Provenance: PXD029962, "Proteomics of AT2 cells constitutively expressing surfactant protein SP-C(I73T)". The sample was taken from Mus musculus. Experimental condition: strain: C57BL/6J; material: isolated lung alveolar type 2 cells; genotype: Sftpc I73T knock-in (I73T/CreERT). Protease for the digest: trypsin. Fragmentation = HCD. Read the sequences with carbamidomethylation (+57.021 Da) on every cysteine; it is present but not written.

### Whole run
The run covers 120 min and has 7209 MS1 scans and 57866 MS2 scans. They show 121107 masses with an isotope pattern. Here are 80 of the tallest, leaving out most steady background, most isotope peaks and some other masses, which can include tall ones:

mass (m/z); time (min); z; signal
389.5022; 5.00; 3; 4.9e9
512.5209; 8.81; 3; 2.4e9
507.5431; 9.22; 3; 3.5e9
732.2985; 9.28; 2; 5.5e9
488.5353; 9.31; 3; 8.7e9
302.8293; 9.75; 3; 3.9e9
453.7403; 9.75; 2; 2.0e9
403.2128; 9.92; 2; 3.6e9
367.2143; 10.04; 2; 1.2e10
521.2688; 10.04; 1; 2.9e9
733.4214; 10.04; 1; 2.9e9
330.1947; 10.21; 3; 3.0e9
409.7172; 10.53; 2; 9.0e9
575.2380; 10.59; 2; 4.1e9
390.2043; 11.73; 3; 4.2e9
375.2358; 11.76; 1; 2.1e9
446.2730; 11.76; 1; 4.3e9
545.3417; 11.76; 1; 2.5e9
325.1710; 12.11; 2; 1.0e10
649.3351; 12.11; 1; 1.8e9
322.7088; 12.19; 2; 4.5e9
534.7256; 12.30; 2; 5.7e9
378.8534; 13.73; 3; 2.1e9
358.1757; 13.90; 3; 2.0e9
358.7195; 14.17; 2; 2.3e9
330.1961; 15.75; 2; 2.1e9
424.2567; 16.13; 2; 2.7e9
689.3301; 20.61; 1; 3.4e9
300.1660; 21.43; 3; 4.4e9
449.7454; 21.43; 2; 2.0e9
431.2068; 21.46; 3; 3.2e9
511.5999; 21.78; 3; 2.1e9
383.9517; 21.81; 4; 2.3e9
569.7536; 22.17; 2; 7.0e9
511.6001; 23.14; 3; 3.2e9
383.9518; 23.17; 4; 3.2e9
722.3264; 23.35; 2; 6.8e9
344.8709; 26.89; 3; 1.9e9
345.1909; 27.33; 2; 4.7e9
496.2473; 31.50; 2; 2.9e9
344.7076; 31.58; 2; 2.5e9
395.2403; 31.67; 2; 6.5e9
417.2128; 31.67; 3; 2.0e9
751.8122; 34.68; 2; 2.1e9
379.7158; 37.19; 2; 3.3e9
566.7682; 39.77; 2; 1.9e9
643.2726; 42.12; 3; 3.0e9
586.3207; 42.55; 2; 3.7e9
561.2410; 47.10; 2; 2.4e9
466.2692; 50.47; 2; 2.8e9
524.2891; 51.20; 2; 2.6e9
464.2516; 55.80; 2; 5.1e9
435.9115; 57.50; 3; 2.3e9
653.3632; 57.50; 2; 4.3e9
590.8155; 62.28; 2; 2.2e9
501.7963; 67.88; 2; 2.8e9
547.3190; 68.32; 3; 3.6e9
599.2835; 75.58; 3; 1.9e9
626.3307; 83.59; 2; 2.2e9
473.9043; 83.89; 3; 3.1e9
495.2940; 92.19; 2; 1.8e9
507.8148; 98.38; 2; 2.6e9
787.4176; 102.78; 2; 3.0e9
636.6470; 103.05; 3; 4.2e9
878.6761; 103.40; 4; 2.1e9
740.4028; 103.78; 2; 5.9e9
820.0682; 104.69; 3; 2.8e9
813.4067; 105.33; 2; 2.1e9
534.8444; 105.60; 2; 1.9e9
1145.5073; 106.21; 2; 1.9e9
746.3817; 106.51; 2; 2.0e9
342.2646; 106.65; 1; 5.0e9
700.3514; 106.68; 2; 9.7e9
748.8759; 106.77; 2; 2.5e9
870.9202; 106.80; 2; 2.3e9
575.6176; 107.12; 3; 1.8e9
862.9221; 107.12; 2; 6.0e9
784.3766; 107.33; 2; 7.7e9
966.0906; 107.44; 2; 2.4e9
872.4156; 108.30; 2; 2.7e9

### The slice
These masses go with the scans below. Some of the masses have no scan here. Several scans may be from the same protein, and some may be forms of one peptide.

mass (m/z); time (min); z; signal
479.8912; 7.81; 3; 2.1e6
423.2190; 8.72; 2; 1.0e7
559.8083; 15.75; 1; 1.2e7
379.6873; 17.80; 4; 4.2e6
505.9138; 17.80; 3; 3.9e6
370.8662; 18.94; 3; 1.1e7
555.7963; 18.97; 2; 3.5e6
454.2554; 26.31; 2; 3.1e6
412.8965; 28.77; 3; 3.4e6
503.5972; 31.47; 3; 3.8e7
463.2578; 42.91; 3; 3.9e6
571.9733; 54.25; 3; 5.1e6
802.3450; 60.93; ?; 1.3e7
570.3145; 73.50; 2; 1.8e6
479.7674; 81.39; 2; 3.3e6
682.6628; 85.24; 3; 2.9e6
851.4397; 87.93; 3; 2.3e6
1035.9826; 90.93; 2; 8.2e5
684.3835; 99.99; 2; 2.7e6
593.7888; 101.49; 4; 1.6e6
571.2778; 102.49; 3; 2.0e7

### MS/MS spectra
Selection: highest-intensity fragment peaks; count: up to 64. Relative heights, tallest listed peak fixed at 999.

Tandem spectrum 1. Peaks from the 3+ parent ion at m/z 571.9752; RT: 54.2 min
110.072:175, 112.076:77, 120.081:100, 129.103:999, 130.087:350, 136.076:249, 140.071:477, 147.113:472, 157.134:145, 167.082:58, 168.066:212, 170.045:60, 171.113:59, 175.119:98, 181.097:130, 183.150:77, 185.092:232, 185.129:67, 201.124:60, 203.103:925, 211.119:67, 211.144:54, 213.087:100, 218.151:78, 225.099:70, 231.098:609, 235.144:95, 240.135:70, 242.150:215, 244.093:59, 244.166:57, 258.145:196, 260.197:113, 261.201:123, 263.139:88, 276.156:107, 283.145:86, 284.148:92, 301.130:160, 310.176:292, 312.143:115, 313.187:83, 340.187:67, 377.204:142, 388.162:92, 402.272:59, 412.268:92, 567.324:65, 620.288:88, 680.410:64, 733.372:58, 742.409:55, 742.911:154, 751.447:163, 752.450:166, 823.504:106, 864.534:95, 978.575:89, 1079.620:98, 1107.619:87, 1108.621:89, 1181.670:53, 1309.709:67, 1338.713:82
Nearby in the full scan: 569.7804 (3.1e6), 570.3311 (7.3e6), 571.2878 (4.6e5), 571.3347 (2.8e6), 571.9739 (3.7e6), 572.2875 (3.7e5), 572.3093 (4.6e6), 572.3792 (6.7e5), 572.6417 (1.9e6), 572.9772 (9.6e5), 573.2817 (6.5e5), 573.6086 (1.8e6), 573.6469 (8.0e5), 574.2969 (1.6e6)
Annotated peaks: [(147.11, "y1"), (276.16, "y2"), (377.20, "y3"), (620.29, "y5"), (733.37, "y6"), (742.41, "y13(2+)"), (231.10, "b2"), (129.10, "y1-H2O"), (130.09, "y1-NH3"), (258.15, "y2-H2O"), (213.09, "b2-H2O"), (203.10, "a2"), (340.19, "int. PLE"), (412.27, "int. AIAR")]
Leading candidate: TEAIARPLEINETEK
P(correct): 90%
Also possible: none in contention

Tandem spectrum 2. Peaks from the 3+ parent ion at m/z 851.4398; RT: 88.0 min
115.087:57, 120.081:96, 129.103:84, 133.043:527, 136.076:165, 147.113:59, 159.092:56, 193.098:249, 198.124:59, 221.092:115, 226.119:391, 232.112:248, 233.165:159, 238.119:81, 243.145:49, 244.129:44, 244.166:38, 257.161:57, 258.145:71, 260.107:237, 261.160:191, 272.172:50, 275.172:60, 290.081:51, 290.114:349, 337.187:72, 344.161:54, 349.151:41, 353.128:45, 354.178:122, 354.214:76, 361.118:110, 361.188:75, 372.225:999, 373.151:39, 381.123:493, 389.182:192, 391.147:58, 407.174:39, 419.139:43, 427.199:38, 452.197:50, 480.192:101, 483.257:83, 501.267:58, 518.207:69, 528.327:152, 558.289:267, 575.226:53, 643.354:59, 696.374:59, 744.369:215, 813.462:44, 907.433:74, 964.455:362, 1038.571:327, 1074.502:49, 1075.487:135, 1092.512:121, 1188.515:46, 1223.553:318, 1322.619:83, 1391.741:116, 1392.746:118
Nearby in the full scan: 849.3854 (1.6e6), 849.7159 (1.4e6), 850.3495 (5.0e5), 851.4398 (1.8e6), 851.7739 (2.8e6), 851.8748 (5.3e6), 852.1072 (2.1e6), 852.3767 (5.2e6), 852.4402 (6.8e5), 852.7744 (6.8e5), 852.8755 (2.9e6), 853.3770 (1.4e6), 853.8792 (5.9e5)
Annotated peaks: [(272.17, "y2"), (528.33, "y4"), (643.35, "y5"), (813.46, "y7"), (1038.57, "y9"), (1391.74, "y13"), (696.37, "y13(2+)"), (261.16, "b2"), (233.17, "a2"), (120.08, "immonium F"), (133.04, "immonium C(cam)"), (1392.75, "y13 M+1")]
Leading candidate: LFVCEALQEAPGAQPQAVDKQPR
P(correct): 90%
Also possible: none in contention
Apparently also in the isolation window: GYCVMQGYWGEPQK (2+, m/z 851.88): y1 147.11, b2 221.09, y2 275.17, y3 372.23, b3 381.12, b4 480.19, y4 501.27, y5 558.29, y6 744.37, y7 907.43, y8 964.46, y9 1092.51, y10 1223.55, y11 1322.62

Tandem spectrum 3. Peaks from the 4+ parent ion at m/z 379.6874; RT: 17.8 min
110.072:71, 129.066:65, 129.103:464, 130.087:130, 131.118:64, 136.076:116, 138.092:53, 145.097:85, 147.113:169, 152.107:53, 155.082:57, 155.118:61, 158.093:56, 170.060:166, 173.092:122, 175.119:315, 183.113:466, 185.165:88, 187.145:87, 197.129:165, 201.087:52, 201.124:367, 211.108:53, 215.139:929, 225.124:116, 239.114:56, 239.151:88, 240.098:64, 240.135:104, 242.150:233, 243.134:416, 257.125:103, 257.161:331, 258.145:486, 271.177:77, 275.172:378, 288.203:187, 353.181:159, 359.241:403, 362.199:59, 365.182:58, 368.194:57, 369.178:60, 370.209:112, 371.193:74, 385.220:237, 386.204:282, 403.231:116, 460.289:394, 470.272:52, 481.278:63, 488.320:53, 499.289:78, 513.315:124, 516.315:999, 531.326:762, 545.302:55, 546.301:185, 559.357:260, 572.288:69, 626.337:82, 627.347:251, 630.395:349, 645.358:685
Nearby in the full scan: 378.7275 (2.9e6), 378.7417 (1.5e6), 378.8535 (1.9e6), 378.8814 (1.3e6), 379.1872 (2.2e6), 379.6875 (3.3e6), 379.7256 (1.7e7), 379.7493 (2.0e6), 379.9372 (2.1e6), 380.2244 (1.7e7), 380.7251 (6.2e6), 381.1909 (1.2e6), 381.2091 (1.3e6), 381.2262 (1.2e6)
Annotated peaks: [(147.11, "y1"), (626.34, "y5"), (362.20, "y6(2+)"), (201.09, "b2"), (129.10, "y1-H2O"), (130.09, "y1-NH3"), (173.09, "a2"), (110.07, "immonium H"), (136.08, "immonium Y")]
Leading candidate: AENYDISPADRHK
P(correct): 90%
Also possible: none in contention

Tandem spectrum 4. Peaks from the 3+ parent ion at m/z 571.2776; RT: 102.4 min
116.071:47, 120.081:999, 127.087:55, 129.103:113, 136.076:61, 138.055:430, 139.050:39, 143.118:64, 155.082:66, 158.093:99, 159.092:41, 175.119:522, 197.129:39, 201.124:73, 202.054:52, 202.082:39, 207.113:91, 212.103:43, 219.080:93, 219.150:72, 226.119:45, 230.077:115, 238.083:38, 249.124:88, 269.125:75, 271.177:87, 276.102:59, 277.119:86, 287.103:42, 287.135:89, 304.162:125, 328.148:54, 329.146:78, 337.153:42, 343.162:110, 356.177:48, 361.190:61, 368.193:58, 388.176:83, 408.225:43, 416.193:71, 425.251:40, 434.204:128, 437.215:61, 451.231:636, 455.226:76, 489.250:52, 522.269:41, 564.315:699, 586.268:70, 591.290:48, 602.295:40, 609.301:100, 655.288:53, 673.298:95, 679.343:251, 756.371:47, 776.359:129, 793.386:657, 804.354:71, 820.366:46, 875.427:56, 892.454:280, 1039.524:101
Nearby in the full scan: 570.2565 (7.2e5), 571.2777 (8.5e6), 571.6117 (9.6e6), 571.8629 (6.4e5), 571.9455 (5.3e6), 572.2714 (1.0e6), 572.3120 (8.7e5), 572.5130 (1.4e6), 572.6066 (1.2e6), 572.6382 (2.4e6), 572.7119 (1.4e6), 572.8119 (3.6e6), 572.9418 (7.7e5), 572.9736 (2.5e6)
Annotated peaks: [(175.12, "y1"), (304.16, "y2"), (451.23, "y3"), (226.12, "y3(2+)"), (564.32, "y4"), (679.34, "y5"), (793.39, "y6"), (892.45, "y7"), (1039.52, "y8"), (155.08, "b2"), (212.10, "b3"), (586.27, "b6"), (673.30, "b7"), (820.37, "b8"), (158.09, "y1-NH3"), (287.14, "y2-NH3"), (434.20, "y3-NH3"), (776.36, "y6-NH3"), (875.43, "y7-NH3"), (408.23, "b5-CH4SO"), (522.27, "b6-CH4SO"), (609.30, "b7-CH4SO"), (655.29, "b7-H2O"), (756.37, "b8-CH4SO"), (127.09, "a2"), (202.08, "int. NS"), (230.08, "int. ND"), (249.12, "int. FE-CO"), (277.12, "int. FE"), (329.15, "int. VND"), (343.16, "int. NDI"), (361.19, "int. FVN"), (120.08, "immonium F")]
Leading candidate: AT[Dehydrated]GIM[Oxidation]NSFVNDIFER
P(correct): 75%
Also possible: ATGIM[Oxidation]NS[Dehydrated]FVNDIFER (confidence 10%)

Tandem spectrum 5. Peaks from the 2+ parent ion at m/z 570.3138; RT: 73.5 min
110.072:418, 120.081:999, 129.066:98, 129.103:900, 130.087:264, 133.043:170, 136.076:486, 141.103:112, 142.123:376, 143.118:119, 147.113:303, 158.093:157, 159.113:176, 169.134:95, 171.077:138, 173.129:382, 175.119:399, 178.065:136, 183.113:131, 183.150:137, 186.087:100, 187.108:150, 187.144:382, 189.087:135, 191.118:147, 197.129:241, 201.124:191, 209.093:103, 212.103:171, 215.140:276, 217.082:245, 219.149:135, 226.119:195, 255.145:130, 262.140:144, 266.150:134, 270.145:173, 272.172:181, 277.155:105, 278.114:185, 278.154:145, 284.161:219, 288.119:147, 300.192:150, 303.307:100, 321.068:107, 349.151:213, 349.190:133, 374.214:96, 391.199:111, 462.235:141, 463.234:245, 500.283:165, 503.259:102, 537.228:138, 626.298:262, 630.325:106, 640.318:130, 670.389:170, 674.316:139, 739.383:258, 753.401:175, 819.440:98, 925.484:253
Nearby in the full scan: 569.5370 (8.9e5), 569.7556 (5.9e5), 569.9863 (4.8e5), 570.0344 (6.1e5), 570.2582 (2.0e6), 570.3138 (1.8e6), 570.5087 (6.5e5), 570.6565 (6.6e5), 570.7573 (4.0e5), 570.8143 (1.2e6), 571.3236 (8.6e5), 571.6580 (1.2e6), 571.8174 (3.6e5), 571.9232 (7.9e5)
Annotated peaks: [(147.11, "y1"), (278.15, "y2"), (349.19, "y3"), (463.23, "y4"), (626.30, "y5"), (739.38, "y6"), (925.48, "y8"), (215.14, "b2"), (129.10, "y1-H2O"), (130.09, "y1-NH3"), (197.13, "b2-H2O"), (284.16, "b3-H2O"), (187.14, "a2"), (300.19, "int. SVL"), (349.15, "int. YNA"), (391.20, "int. LYN"), (462.24, "int. LYNA"), (136.08, "immonium Y")]
Leading candidate: ITSVLYNAMK
P(correct): 99%
Also possible: none in contention

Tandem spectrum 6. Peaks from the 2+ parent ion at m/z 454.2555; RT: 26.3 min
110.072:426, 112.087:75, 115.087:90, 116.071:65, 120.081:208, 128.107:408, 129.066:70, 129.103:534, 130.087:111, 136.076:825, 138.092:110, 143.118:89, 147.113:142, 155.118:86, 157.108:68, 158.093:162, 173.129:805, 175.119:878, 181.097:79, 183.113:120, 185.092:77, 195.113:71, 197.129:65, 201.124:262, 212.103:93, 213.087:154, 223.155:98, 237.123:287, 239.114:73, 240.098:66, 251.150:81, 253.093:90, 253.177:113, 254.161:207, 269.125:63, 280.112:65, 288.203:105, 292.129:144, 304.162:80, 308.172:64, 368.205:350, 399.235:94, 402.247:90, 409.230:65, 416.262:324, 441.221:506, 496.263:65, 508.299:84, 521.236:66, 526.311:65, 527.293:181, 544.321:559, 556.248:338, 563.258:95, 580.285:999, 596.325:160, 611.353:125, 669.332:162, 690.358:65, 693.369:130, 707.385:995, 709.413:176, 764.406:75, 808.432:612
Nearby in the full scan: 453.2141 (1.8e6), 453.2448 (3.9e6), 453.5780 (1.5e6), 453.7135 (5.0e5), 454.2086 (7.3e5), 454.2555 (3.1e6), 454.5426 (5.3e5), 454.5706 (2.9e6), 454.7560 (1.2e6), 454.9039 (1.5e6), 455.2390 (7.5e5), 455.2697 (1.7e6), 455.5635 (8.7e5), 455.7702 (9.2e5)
Annotated peaks: [(175.12, "y1"), (288.20, "y2"), (416.26, "y3"), (544.32, "y4"), (707.39, "y5"), (808.43, "y6"), (201.12, "b2"), (157.11, "y1-H2O"), (158.09, "y1-NH3"), (399.24, "y3-NH3"), (526.31, "y4-H2O"), (527.29, "y4-NH3"), (690.36, "y5-NH3"), (183.11, "b2-H2O"), (173.13, "a2"), (292.13, "int. YQ"), (521.24, "int. TYQQ"), (112.09, "immonium R-NH3"), (136.08, "immonium Y")]
Leading candidate: VTYQQLR
P(correct): 99%
Also possible: none in contention
Apparently also in the isolation window: RPNPDILDHER (3+, m/z 454.57): b2 254.16, y2 304.16, b3 368.21, y3 441.22, y4 556.25, b5 580.29, y5 669.33, b6 693.37

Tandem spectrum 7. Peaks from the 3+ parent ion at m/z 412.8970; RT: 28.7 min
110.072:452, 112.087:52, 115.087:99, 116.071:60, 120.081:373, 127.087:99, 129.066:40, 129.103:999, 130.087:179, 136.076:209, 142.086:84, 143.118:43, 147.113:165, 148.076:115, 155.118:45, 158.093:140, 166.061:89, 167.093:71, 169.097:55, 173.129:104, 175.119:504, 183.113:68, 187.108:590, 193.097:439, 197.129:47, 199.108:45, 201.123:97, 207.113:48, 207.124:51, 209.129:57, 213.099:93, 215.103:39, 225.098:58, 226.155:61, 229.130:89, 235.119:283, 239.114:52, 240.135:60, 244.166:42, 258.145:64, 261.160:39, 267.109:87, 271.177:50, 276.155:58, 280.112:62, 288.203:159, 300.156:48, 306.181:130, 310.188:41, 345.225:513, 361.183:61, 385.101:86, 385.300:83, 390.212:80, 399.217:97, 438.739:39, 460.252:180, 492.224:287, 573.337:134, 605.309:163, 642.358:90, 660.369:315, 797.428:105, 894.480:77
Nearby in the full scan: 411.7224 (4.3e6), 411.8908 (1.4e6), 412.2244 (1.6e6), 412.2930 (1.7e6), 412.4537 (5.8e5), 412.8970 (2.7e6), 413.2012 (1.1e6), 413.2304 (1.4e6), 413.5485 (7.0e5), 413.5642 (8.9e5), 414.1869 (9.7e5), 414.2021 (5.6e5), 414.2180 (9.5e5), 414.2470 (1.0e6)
Annotated peaks: [(175.12, "y1"), (288.20, "y2"), (345.23, "y3"), (460.25, "y4"), (573.34, "y5"), (660.37, "y6"), (797.43, "y7"), (399.22, "y7(2+)"), (894.48, "y8"), (215.10, "b2"), (158.09, "y1-NH3"), (271.18, "y2-NH3"), (642.36, "y6-H2O"), (390.21, "y7-H2O(2+)"), (438.74, "y8-H2O(2+)"), (187.11, "a2"), (110.07, "immonium H"), (112.09, "immonium R-NH3")]
Leading candidate: DVKPHSLDGLR
P(correct): 99%
Also possible: none in contention

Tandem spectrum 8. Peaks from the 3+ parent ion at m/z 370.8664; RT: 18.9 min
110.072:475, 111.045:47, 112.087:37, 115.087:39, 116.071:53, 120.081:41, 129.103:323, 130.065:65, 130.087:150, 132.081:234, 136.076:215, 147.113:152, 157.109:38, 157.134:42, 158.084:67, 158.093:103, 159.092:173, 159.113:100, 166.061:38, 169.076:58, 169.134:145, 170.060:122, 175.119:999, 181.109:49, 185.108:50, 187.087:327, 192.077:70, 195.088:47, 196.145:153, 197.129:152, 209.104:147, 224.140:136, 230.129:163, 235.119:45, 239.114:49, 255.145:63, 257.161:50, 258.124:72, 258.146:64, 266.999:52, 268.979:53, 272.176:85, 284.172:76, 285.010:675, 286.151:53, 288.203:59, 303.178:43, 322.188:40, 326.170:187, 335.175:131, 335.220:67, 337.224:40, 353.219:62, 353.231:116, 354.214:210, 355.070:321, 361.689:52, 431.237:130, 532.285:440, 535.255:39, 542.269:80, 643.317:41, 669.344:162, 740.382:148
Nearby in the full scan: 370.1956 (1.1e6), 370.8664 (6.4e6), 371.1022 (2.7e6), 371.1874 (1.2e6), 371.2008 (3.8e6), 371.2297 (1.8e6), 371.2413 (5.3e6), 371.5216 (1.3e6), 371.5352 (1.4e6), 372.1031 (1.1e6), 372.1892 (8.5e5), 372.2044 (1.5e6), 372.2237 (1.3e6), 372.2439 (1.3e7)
Annotated peaks: [(175.12, "y1"), (303.18, "y2"), (431.24, "y3"), (532.29, "y4"), (669.34, "y5"), (335.18, "y5(2+)"), (740.38, "y6"), (258.12, "b2"), (157.11, "y1-H2O"), (158.09, "y1-NH3"), (286.15, "y2-NH3"), (326.17, "y5-H2O(2+)"), (361.69, "y6-H2O(2+)"), (230.13, "a2"), (322.19, "int. IAH"), (110.07, "immonium H"), (112.09, "immonium R-NH3"), (159.09, "immonium W")]
Leading candidate: AWIAHTQQR
P(correct): 99%
Also possible: none in contention

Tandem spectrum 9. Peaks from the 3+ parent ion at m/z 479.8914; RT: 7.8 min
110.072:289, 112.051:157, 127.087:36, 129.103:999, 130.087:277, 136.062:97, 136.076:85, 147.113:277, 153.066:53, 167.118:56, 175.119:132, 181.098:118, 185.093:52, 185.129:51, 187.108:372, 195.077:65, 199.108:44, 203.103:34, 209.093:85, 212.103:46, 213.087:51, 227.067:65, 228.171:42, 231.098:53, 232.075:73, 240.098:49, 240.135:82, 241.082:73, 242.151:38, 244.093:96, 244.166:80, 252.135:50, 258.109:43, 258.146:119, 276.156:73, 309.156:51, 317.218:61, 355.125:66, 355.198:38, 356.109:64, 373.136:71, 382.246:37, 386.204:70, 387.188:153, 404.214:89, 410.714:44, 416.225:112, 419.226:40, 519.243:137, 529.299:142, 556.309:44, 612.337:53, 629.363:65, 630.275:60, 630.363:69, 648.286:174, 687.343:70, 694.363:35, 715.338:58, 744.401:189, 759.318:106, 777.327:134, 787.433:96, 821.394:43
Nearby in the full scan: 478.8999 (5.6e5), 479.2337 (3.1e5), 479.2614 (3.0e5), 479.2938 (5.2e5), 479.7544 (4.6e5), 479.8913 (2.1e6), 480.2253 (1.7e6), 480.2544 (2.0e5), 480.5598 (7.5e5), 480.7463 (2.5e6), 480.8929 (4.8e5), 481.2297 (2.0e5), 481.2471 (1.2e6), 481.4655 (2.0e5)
Annotated peaks: [(147.11, "y1"), (276.16, "y2"), (404.21, "y3"), (519.24, "y4"), (648.29, "y5"), (777.33, "y6"), (228.17, "b2"), (129.10, "y1-H2O"), (130.09, "y1-NH3"), (258.15, "y2-H2O"), (386.20, "y3-H2O"), (387.19, "y3-NH3"), (630.28, "y5-H2O"), (759.32, "y6-H2O"), (355.13, "int. EDQ-H2O"), (373.14, "int. EDQ")]
Leading candidate: VKACTTEEDQEK
P(correct): 99%
Also possible: none in contention

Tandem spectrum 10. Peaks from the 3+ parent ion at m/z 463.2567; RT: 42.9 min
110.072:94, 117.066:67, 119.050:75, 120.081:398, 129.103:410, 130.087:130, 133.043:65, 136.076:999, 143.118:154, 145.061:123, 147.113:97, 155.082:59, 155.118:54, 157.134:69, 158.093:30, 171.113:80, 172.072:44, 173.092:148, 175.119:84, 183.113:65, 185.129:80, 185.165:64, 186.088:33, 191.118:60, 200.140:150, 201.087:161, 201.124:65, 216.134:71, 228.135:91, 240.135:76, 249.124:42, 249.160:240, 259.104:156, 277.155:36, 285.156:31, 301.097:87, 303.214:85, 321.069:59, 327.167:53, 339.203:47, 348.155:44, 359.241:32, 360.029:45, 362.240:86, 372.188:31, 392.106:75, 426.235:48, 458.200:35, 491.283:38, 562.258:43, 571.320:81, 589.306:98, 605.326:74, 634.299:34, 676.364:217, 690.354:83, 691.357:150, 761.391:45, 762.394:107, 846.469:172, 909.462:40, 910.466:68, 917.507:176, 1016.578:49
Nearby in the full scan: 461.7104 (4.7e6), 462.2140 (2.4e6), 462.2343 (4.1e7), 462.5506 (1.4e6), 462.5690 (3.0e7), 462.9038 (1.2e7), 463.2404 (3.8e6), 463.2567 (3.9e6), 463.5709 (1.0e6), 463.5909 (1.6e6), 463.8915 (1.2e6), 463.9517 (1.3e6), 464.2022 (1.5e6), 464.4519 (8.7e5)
Annotated peaks: [(147.11, "y1"), (362.24, "y3"), (491.28, "y4"), (605.33, "y5"), (676.36, "y6"), (846.47, "y8"), (917.51, "y9"), (1016.58, "y10"), (145.06, "b2"), (259.10, "b3"), (372.19, "b4"), (129.10, "y1-H2O"), (130.09, "y1-NH3"), (117.07, "a2"), (228.14, "int. VAG"), (285.16, "int. GNI")]
Leading candidate: SGNIVAGIANESKK
P(correct): 99%
Also possible: none in contention

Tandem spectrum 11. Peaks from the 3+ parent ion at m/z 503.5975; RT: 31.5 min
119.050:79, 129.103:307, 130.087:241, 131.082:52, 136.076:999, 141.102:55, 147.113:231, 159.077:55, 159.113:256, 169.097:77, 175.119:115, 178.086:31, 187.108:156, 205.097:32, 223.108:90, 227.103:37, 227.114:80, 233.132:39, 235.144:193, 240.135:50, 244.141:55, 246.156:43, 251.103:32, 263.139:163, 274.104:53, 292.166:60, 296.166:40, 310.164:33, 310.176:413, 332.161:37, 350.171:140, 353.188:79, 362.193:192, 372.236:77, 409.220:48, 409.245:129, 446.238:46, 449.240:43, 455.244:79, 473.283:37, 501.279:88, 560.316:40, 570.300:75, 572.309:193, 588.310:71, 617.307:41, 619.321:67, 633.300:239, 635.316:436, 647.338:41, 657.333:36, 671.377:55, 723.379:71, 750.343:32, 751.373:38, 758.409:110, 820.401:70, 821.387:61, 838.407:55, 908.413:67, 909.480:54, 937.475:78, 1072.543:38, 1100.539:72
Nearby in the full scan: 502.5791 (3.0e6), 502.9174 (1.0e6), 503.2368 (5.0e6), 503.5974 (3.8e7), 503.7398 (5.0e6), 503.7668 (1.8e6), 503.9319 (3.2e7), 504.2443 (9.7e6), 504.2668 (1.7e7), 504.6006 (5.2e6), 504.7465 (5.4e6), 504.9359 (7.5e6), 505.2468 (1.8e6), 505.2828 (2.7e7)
Annotated peaks: [(147.11, "y1"), (310.18, "y2"), (409.25, "y3"), (572.31, "y4"), (671.38, "y5"), (758.41, "y6"), (244.14, "b2"), (372.24, "b3"), (501.28, "b4"), (588.31, "b5"), (751.37, "b6"), (838.41, "b7"), (937.48, "b8"), (1100.54, "b9"), (129.10, "y1-H2O"), (130.09, "y1-NH3"), (292.17, "y2-H2O"), (227.11, "b2-NH3"), (570.30, "b5-H2O"), (820.40, "b7-H2O"), (821.39, "b7-NH3"), (473.28, "a4"), (560.32, "a5"), (723.38, "a6"), (909.48, "a8"), (1072.54, "a9"), (159.11, "int. SV-CO"), (169.10, "int. SV-H2O"), (187.11, "int. SV"), (223.11, "int. SY-CO"), (235.14, "int. VY-CO"), (251.10, "int. SY"), (263.14, "int. VY"), (332.16, "int. YSV-H2O"), (350.17, "int. YSV"), (449.24, "int. SVYV"), (136.08, "immonium Y")]
Leading candidate: SRKESYSVYVYK
P(correct): 99%
Also possible: none in contention

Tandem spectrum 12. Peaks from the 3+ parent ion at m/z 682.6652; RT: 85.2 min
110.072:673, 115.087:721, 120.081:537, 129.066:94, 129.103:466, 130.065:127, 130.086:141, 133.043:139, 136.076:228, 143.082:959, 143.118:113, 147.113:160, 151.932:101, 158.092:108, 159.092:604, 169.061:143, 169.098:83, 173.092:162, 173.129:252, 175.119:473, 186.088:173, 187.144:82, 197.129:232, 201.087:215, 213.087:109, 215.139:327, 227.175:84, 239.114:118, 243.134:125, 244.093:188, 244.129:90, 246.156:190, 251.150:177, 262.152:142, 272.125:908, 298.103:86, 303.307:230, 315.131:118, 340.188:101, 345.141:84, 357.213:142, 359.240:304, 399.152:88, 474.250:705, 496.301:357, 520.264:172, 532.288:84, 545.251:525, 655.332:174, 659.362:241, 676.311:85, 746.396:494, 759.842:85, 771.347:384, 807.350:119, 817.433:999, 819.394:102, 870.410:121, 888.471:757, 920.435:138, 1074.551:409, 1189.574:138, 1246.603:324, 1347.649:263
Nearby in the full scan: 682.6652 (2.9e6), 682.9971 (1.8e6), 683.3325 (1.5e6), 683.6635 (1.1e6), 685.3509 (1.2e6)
Annotated peaks: [(175.12, "y1"), (246.16, "y2"), (359.24, "y3"), (496.30, "y4"), (659.36, "y5"), (746.40, "y6"), (817.43, "y7"), (888.47, "y8"), (1074.55, "y9"), (1189.57, "y10"), (1246.60, "y11"), (1347.65, "y12"), (143.08, "b2"), (272.13, "b3"), (158.09, "y1-NH3"), (115.09, "a2"), (244.13, "a3"), (173.09, "int. AE-CO"), (186.09, "int. AN"), (201.09, "int. AE"), (215.14, "int. EI-CO"), (243.13, "int. EI"), (244.09, "int. NE"), (251.15, "int. HL"), (315.13, "int. ANE"), (345.14, "int. NET"), (110.07, "immonium H"), (136.08, "immonium Y"), (159.09, "immonium W")]
Leading candidate: AAEIANETGDWAASYHLAR
P(correct): 99%
Also possible: none in contention

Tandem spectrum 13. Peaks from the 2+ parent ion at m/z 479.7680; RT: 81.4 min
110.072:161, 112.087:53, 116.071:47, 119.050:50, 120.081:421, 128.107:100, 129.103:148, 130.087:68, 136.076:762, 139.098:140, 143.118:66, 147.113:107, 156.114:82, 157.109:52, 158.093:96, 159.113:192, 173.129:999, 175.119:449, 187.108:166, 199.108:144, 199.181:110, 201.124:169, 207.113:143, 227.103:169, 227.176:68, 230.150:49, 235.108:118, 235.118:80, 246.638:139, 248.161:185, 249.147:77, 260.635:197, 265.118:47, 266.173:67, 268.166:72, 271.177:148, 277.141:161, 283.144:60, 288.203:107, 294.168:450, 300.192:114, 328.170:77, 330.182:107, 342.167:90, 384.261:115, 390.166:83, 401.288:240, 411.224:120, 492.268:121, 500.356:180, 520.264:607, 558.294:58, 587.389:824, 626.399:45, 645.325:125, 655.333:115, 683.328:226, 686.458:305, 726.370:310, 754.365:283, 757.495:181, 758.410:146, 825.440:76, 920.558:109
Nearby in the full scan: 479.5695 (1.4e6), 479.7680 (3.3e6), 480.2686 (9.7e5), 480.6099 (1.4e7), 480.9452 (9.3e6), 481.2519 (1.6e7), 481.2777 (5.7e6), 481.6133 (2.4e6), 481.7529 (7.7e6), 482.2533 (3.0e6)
Annotated peaks: [(147.11, "y1"), (248.16, "y2"), (411.22, "y3"), (558.29, "y4"), (645.33, "y5"), (758.41, "y6"), (201.12, "b2"), (129.10, "y1-H2O"), (130.09, "y1-NH3"), (230.15, "y2-H2O"), (173.13, "a2"), (120.08, "immonium F"), (136.08, "immonium Y")]
Leading candidate: SIISFYTK
P(correct): 99%
Also possible: none in contention
Apparently also in the isolation window: RHPEYAVSVLLR (3+, m/z 480.61): y1 175.12, y2 288.20, b2 294.17, y3 401.29, y4 500.36, b4 520.26, y5 587.39, b5 683.33, y6 686.46, b6 754.37, y7 757.50, y8 920.56

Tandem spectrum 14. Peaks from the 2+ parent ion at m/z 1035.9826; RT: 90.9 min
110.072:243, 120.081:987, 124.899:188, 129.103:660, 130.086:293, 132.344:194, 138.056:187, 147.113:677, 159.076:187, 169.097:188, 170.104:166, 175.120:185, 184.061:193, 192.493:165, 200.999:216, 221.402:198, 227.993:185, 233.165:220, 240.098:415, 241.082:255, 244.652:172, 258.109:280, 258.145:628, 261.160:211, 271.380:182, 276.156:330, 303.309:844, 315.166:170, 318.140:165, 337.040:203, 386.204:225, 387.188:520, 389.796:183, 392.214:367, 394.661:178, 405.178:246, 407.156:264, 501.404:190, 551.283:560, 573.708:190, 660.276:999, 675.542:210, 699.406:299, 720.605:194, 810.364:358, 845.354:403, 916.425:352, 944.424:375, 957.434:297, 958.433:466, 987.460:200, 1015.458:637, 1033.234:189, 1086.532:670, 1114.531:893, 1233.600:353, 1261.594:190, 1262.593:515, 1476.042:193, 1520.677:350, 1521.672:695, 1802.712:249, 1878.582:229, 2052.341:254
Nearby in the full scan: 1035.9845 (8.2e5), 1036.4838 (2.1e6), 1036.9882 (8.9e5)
Annotated peaks: [(147.11, "y1"), (276.16, "y2"), (551.28, "y4"), (810.36, "y7"), (957.43, "y8"), (660.28, "b5"), (845.35, "b7"), (944.42, "b8"), (1015.46, "b9"), (1114.53, "b10"), (1261.59, "b11"), (1520.68, "b14"), (129.10, "y1-H2O"), (130.09, "y1-NH3"), (258.15, "y2-H2O"), (386.20, "y3-H2O"), (387.19, "y3-NH3"), (916.43, "a8"), (987.46, "a9"), (1086.53, "a10"), (1233.60, "a11"), (240.10, "int. QE-H2O"), (258.11, "int. QE"), (405.18, "int. FQE"), (407.16, "int. FGSD"), (120.08, "immonium F")]
Leading candidate: [Gln->pyro-Glu]-QNRYDGQVAVFGSDFQEK
P(correct): 99%
Also possible: none in contention

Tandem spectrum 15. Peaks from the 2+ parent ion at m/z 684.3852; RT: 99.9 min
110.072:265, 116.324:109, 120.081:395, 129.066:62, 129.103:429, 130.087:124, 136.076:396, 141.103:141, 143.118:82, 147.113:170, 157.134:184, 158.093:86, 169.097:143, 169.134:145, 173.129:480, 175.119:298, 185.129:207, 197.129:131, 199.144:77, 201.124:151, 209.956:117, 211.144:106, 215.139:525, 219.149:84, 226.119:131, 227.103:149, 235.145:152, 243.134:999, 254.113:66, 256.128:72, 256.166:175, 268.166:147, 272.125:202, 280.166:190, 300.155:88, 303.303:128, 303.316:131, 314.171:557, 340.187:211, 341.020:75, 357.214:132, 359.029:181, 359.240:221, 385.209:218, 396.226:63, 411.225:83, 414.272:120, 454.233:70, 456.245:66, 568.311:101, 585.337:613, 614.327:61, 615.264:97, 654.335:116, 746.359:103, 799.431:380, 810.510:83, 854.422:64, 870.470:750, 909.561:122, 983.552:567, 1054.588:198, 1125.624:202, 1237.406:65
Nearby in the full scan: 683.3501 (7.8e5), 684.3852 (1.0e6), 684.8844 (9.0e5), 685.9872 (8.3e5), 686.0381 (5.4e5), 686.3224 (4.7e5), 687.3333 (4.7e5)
Annotated peaks: [(175.12, "y1"), (359.24, "y3"), (585.34, "y5"), (799.43, "y7"), (870.47, "y8"), (983.55, "y9"), (1054.59, "y10"), (1125.62, "y11"), (243.13, "b2"), (314.17, "b3"), (385.21, "b4"), (158.09, "y1-NH3"), (568.31, "y5-NH3"), (215.14, "a2"), (357.21, "a4"), (157.13, "int. AL-CO"), (169.13, "int. VP-CO"), (185.13, "int. AL"), (197.13, "int. VP"), (227.10, "int. PE"), (254.11, "int. EAA-H2O"), (256.17, "int. AAL"), (272.13, "int. EAA"), (300.16, "int. LAD"), (340.19, "int. PEL"), (411.23, "int. PELA")]
Leading candidate: LEAALADVPELAR
P(correct): 99%
Also possible: none in contention

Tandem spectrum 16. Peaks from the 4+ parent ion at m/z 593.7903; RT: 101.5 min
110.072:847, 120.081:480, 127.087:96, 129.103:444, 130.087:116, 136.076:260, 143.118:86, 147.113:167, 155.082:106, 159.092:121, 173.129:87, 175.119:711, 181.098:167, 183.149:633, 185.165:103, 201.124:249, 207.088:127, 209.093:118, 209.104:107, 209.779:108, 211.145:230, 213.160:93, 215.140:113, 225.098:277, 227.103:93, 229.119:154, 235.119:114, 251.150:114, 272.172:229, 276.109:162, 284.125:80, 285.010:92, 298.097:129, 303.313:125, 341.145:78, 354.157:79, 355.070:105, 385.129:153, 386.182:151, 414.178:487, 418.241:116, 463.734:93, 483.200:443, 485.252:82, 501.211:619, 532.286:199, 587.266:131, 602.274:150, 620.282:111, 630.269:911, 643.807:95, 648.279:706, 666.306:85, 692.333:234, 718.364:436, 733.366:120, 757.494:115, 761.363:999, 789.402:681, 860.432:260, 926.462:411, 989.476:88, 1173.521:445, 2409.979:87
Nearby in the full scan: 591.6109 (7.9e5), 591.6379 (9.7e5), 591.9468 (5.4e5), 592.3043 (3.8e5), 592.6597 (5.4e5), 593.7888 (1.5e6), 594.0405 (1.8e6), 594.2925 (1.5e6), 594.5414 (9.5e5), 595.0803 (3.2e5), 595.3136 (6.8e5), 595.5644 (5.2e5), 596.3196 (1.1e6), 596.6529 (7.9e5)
Annotated peaks: [(175.12, "y1"), (418.24, "y3"), (532.29, "y4"), (718.36, "y5"), (789.40, "y6"), (926.46, "y7"), (463.73, "y7(2+)"), (1173.52, "y9"), (587.27, "y9(2+)"), (643.81, "y10(2+)"), (692.33, "y11(2+)"), (414.18, "b3"), (501.21, "b4"), (648.28, "b5"), (761.36, "b6"), (860.43, "b7"), (989.48, "b8"), (483.20, "b4-H2O"), (630.27, "b5-H2O"), (386.18, "a3"), (620.28, "a5"), (733.37, "a6"), (173.13, "int. IS-CO"), (183.15, "int. PI-CO"), (185.17, "int. LV-CO"), (201.12, "int. IS"), (207.09, "int. HS-H2O"), (209.09, "int. EP-H2O"), (209.10, "int. HA"), (211.15, "int. PI"), (213.16, "int. LV"), (225.10, "int. HS"), (227.10, "int. EP"), (229.12, "int. VE"), (298.10, "int. CH"), (385.13, "int. SCH"), (485.25, "int. HSFL"), (666.31, "int. PISCHA"), (110.07, "immonium H"), (120.08, "immonium F"), (136.08, "immonium Y"), (159.09, "immonium W")]
Leading candidate: [Acetyl]-AYHSFLVEPISCHAWNKDR
P(correct): 99%
Also possible: none in contention

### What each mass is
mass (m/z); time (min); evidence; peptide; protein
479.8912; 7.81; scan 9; VKACTTEEDQEK; Gmps
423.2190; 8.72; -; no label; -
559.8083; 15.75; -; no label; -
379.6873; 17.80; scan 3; AENYDISPADRHK; Uba1
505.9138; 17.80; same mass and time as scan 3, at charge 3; AENYDISPADRHK; Uba1
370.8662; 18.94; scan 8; AWIAHTQQR; Rcn3
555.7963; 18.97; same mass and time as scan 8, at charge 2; AWIAHTQQR; Rcn3
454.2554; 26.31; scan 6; VTYQQLR; Eppk1
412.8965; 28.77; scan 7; DVKPHSLDGLR; Tm9sf1
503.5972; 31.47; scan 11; SRKESYSVYVYK; H2bc4 (or a close relative)
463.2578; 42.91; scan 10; SGNIVAGIANESKK; Gmps
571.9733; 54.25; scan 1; TEAIARPLEINETEK; Cluap1
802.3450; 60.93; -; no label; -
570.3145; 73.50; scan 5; ITSVLYNAMK; Cluap1
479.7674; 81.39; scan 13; SIISFYTK; Ift140
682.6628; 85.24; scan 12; AAEIANETGDWAASYHLAR; Ift140
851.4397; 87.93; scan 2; LFVCEALQEAPGAQPQAVDKQPR; Ift140
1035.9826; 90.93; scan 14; [Gln->pyro-Glu]-QNRYDGQVAVFGSDFQEK; Uba1
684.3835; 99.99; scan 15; LEAALADVPELAR; Gbe1
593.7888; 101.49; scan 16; [Acetyl]-AYHSFLVEPISCHAWNKDR; Arpc1b
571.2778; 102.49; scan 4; AT[Dehydrated]GIM[Oxidation]NSFVNDIFER (site uncertain); a variant or close relative of H2bc4

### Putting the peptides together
- Scans 1 and 5: 2 peptides of Clusterin-associated protein 1 (Cluap1, Q8R3P7). These scans cover residues 100-109 and 169-183 of its 413 residues.
- Scans 2, 12 and 13: 3 peptides of Intraflagellar transport protein 140 homolog (Ift140, E9PY46). These scans cover residues 660-682, 1001-1019 and 1269-1276 of its 1464 residues.
- Scans 3 and 14: 2 peptides of Ubiquitin-like modifier-activating enzyme 1 (Uba1, Q02053). These scans cover residues 448-465 and 870-882 of its 1058 residues.
- Scans 4 and 11: 2 peptides of Histone H2B type 1-C/E/G (H2bc4, Q6ZWY9) or of its close relatives.
- Scans 9 and 10: 2 peptides of GMP synthase [glutamine-hydrolyzing] (Gmps, Q3THK7). These scans cover residues 170-183 and 486-497 of its 693 residues.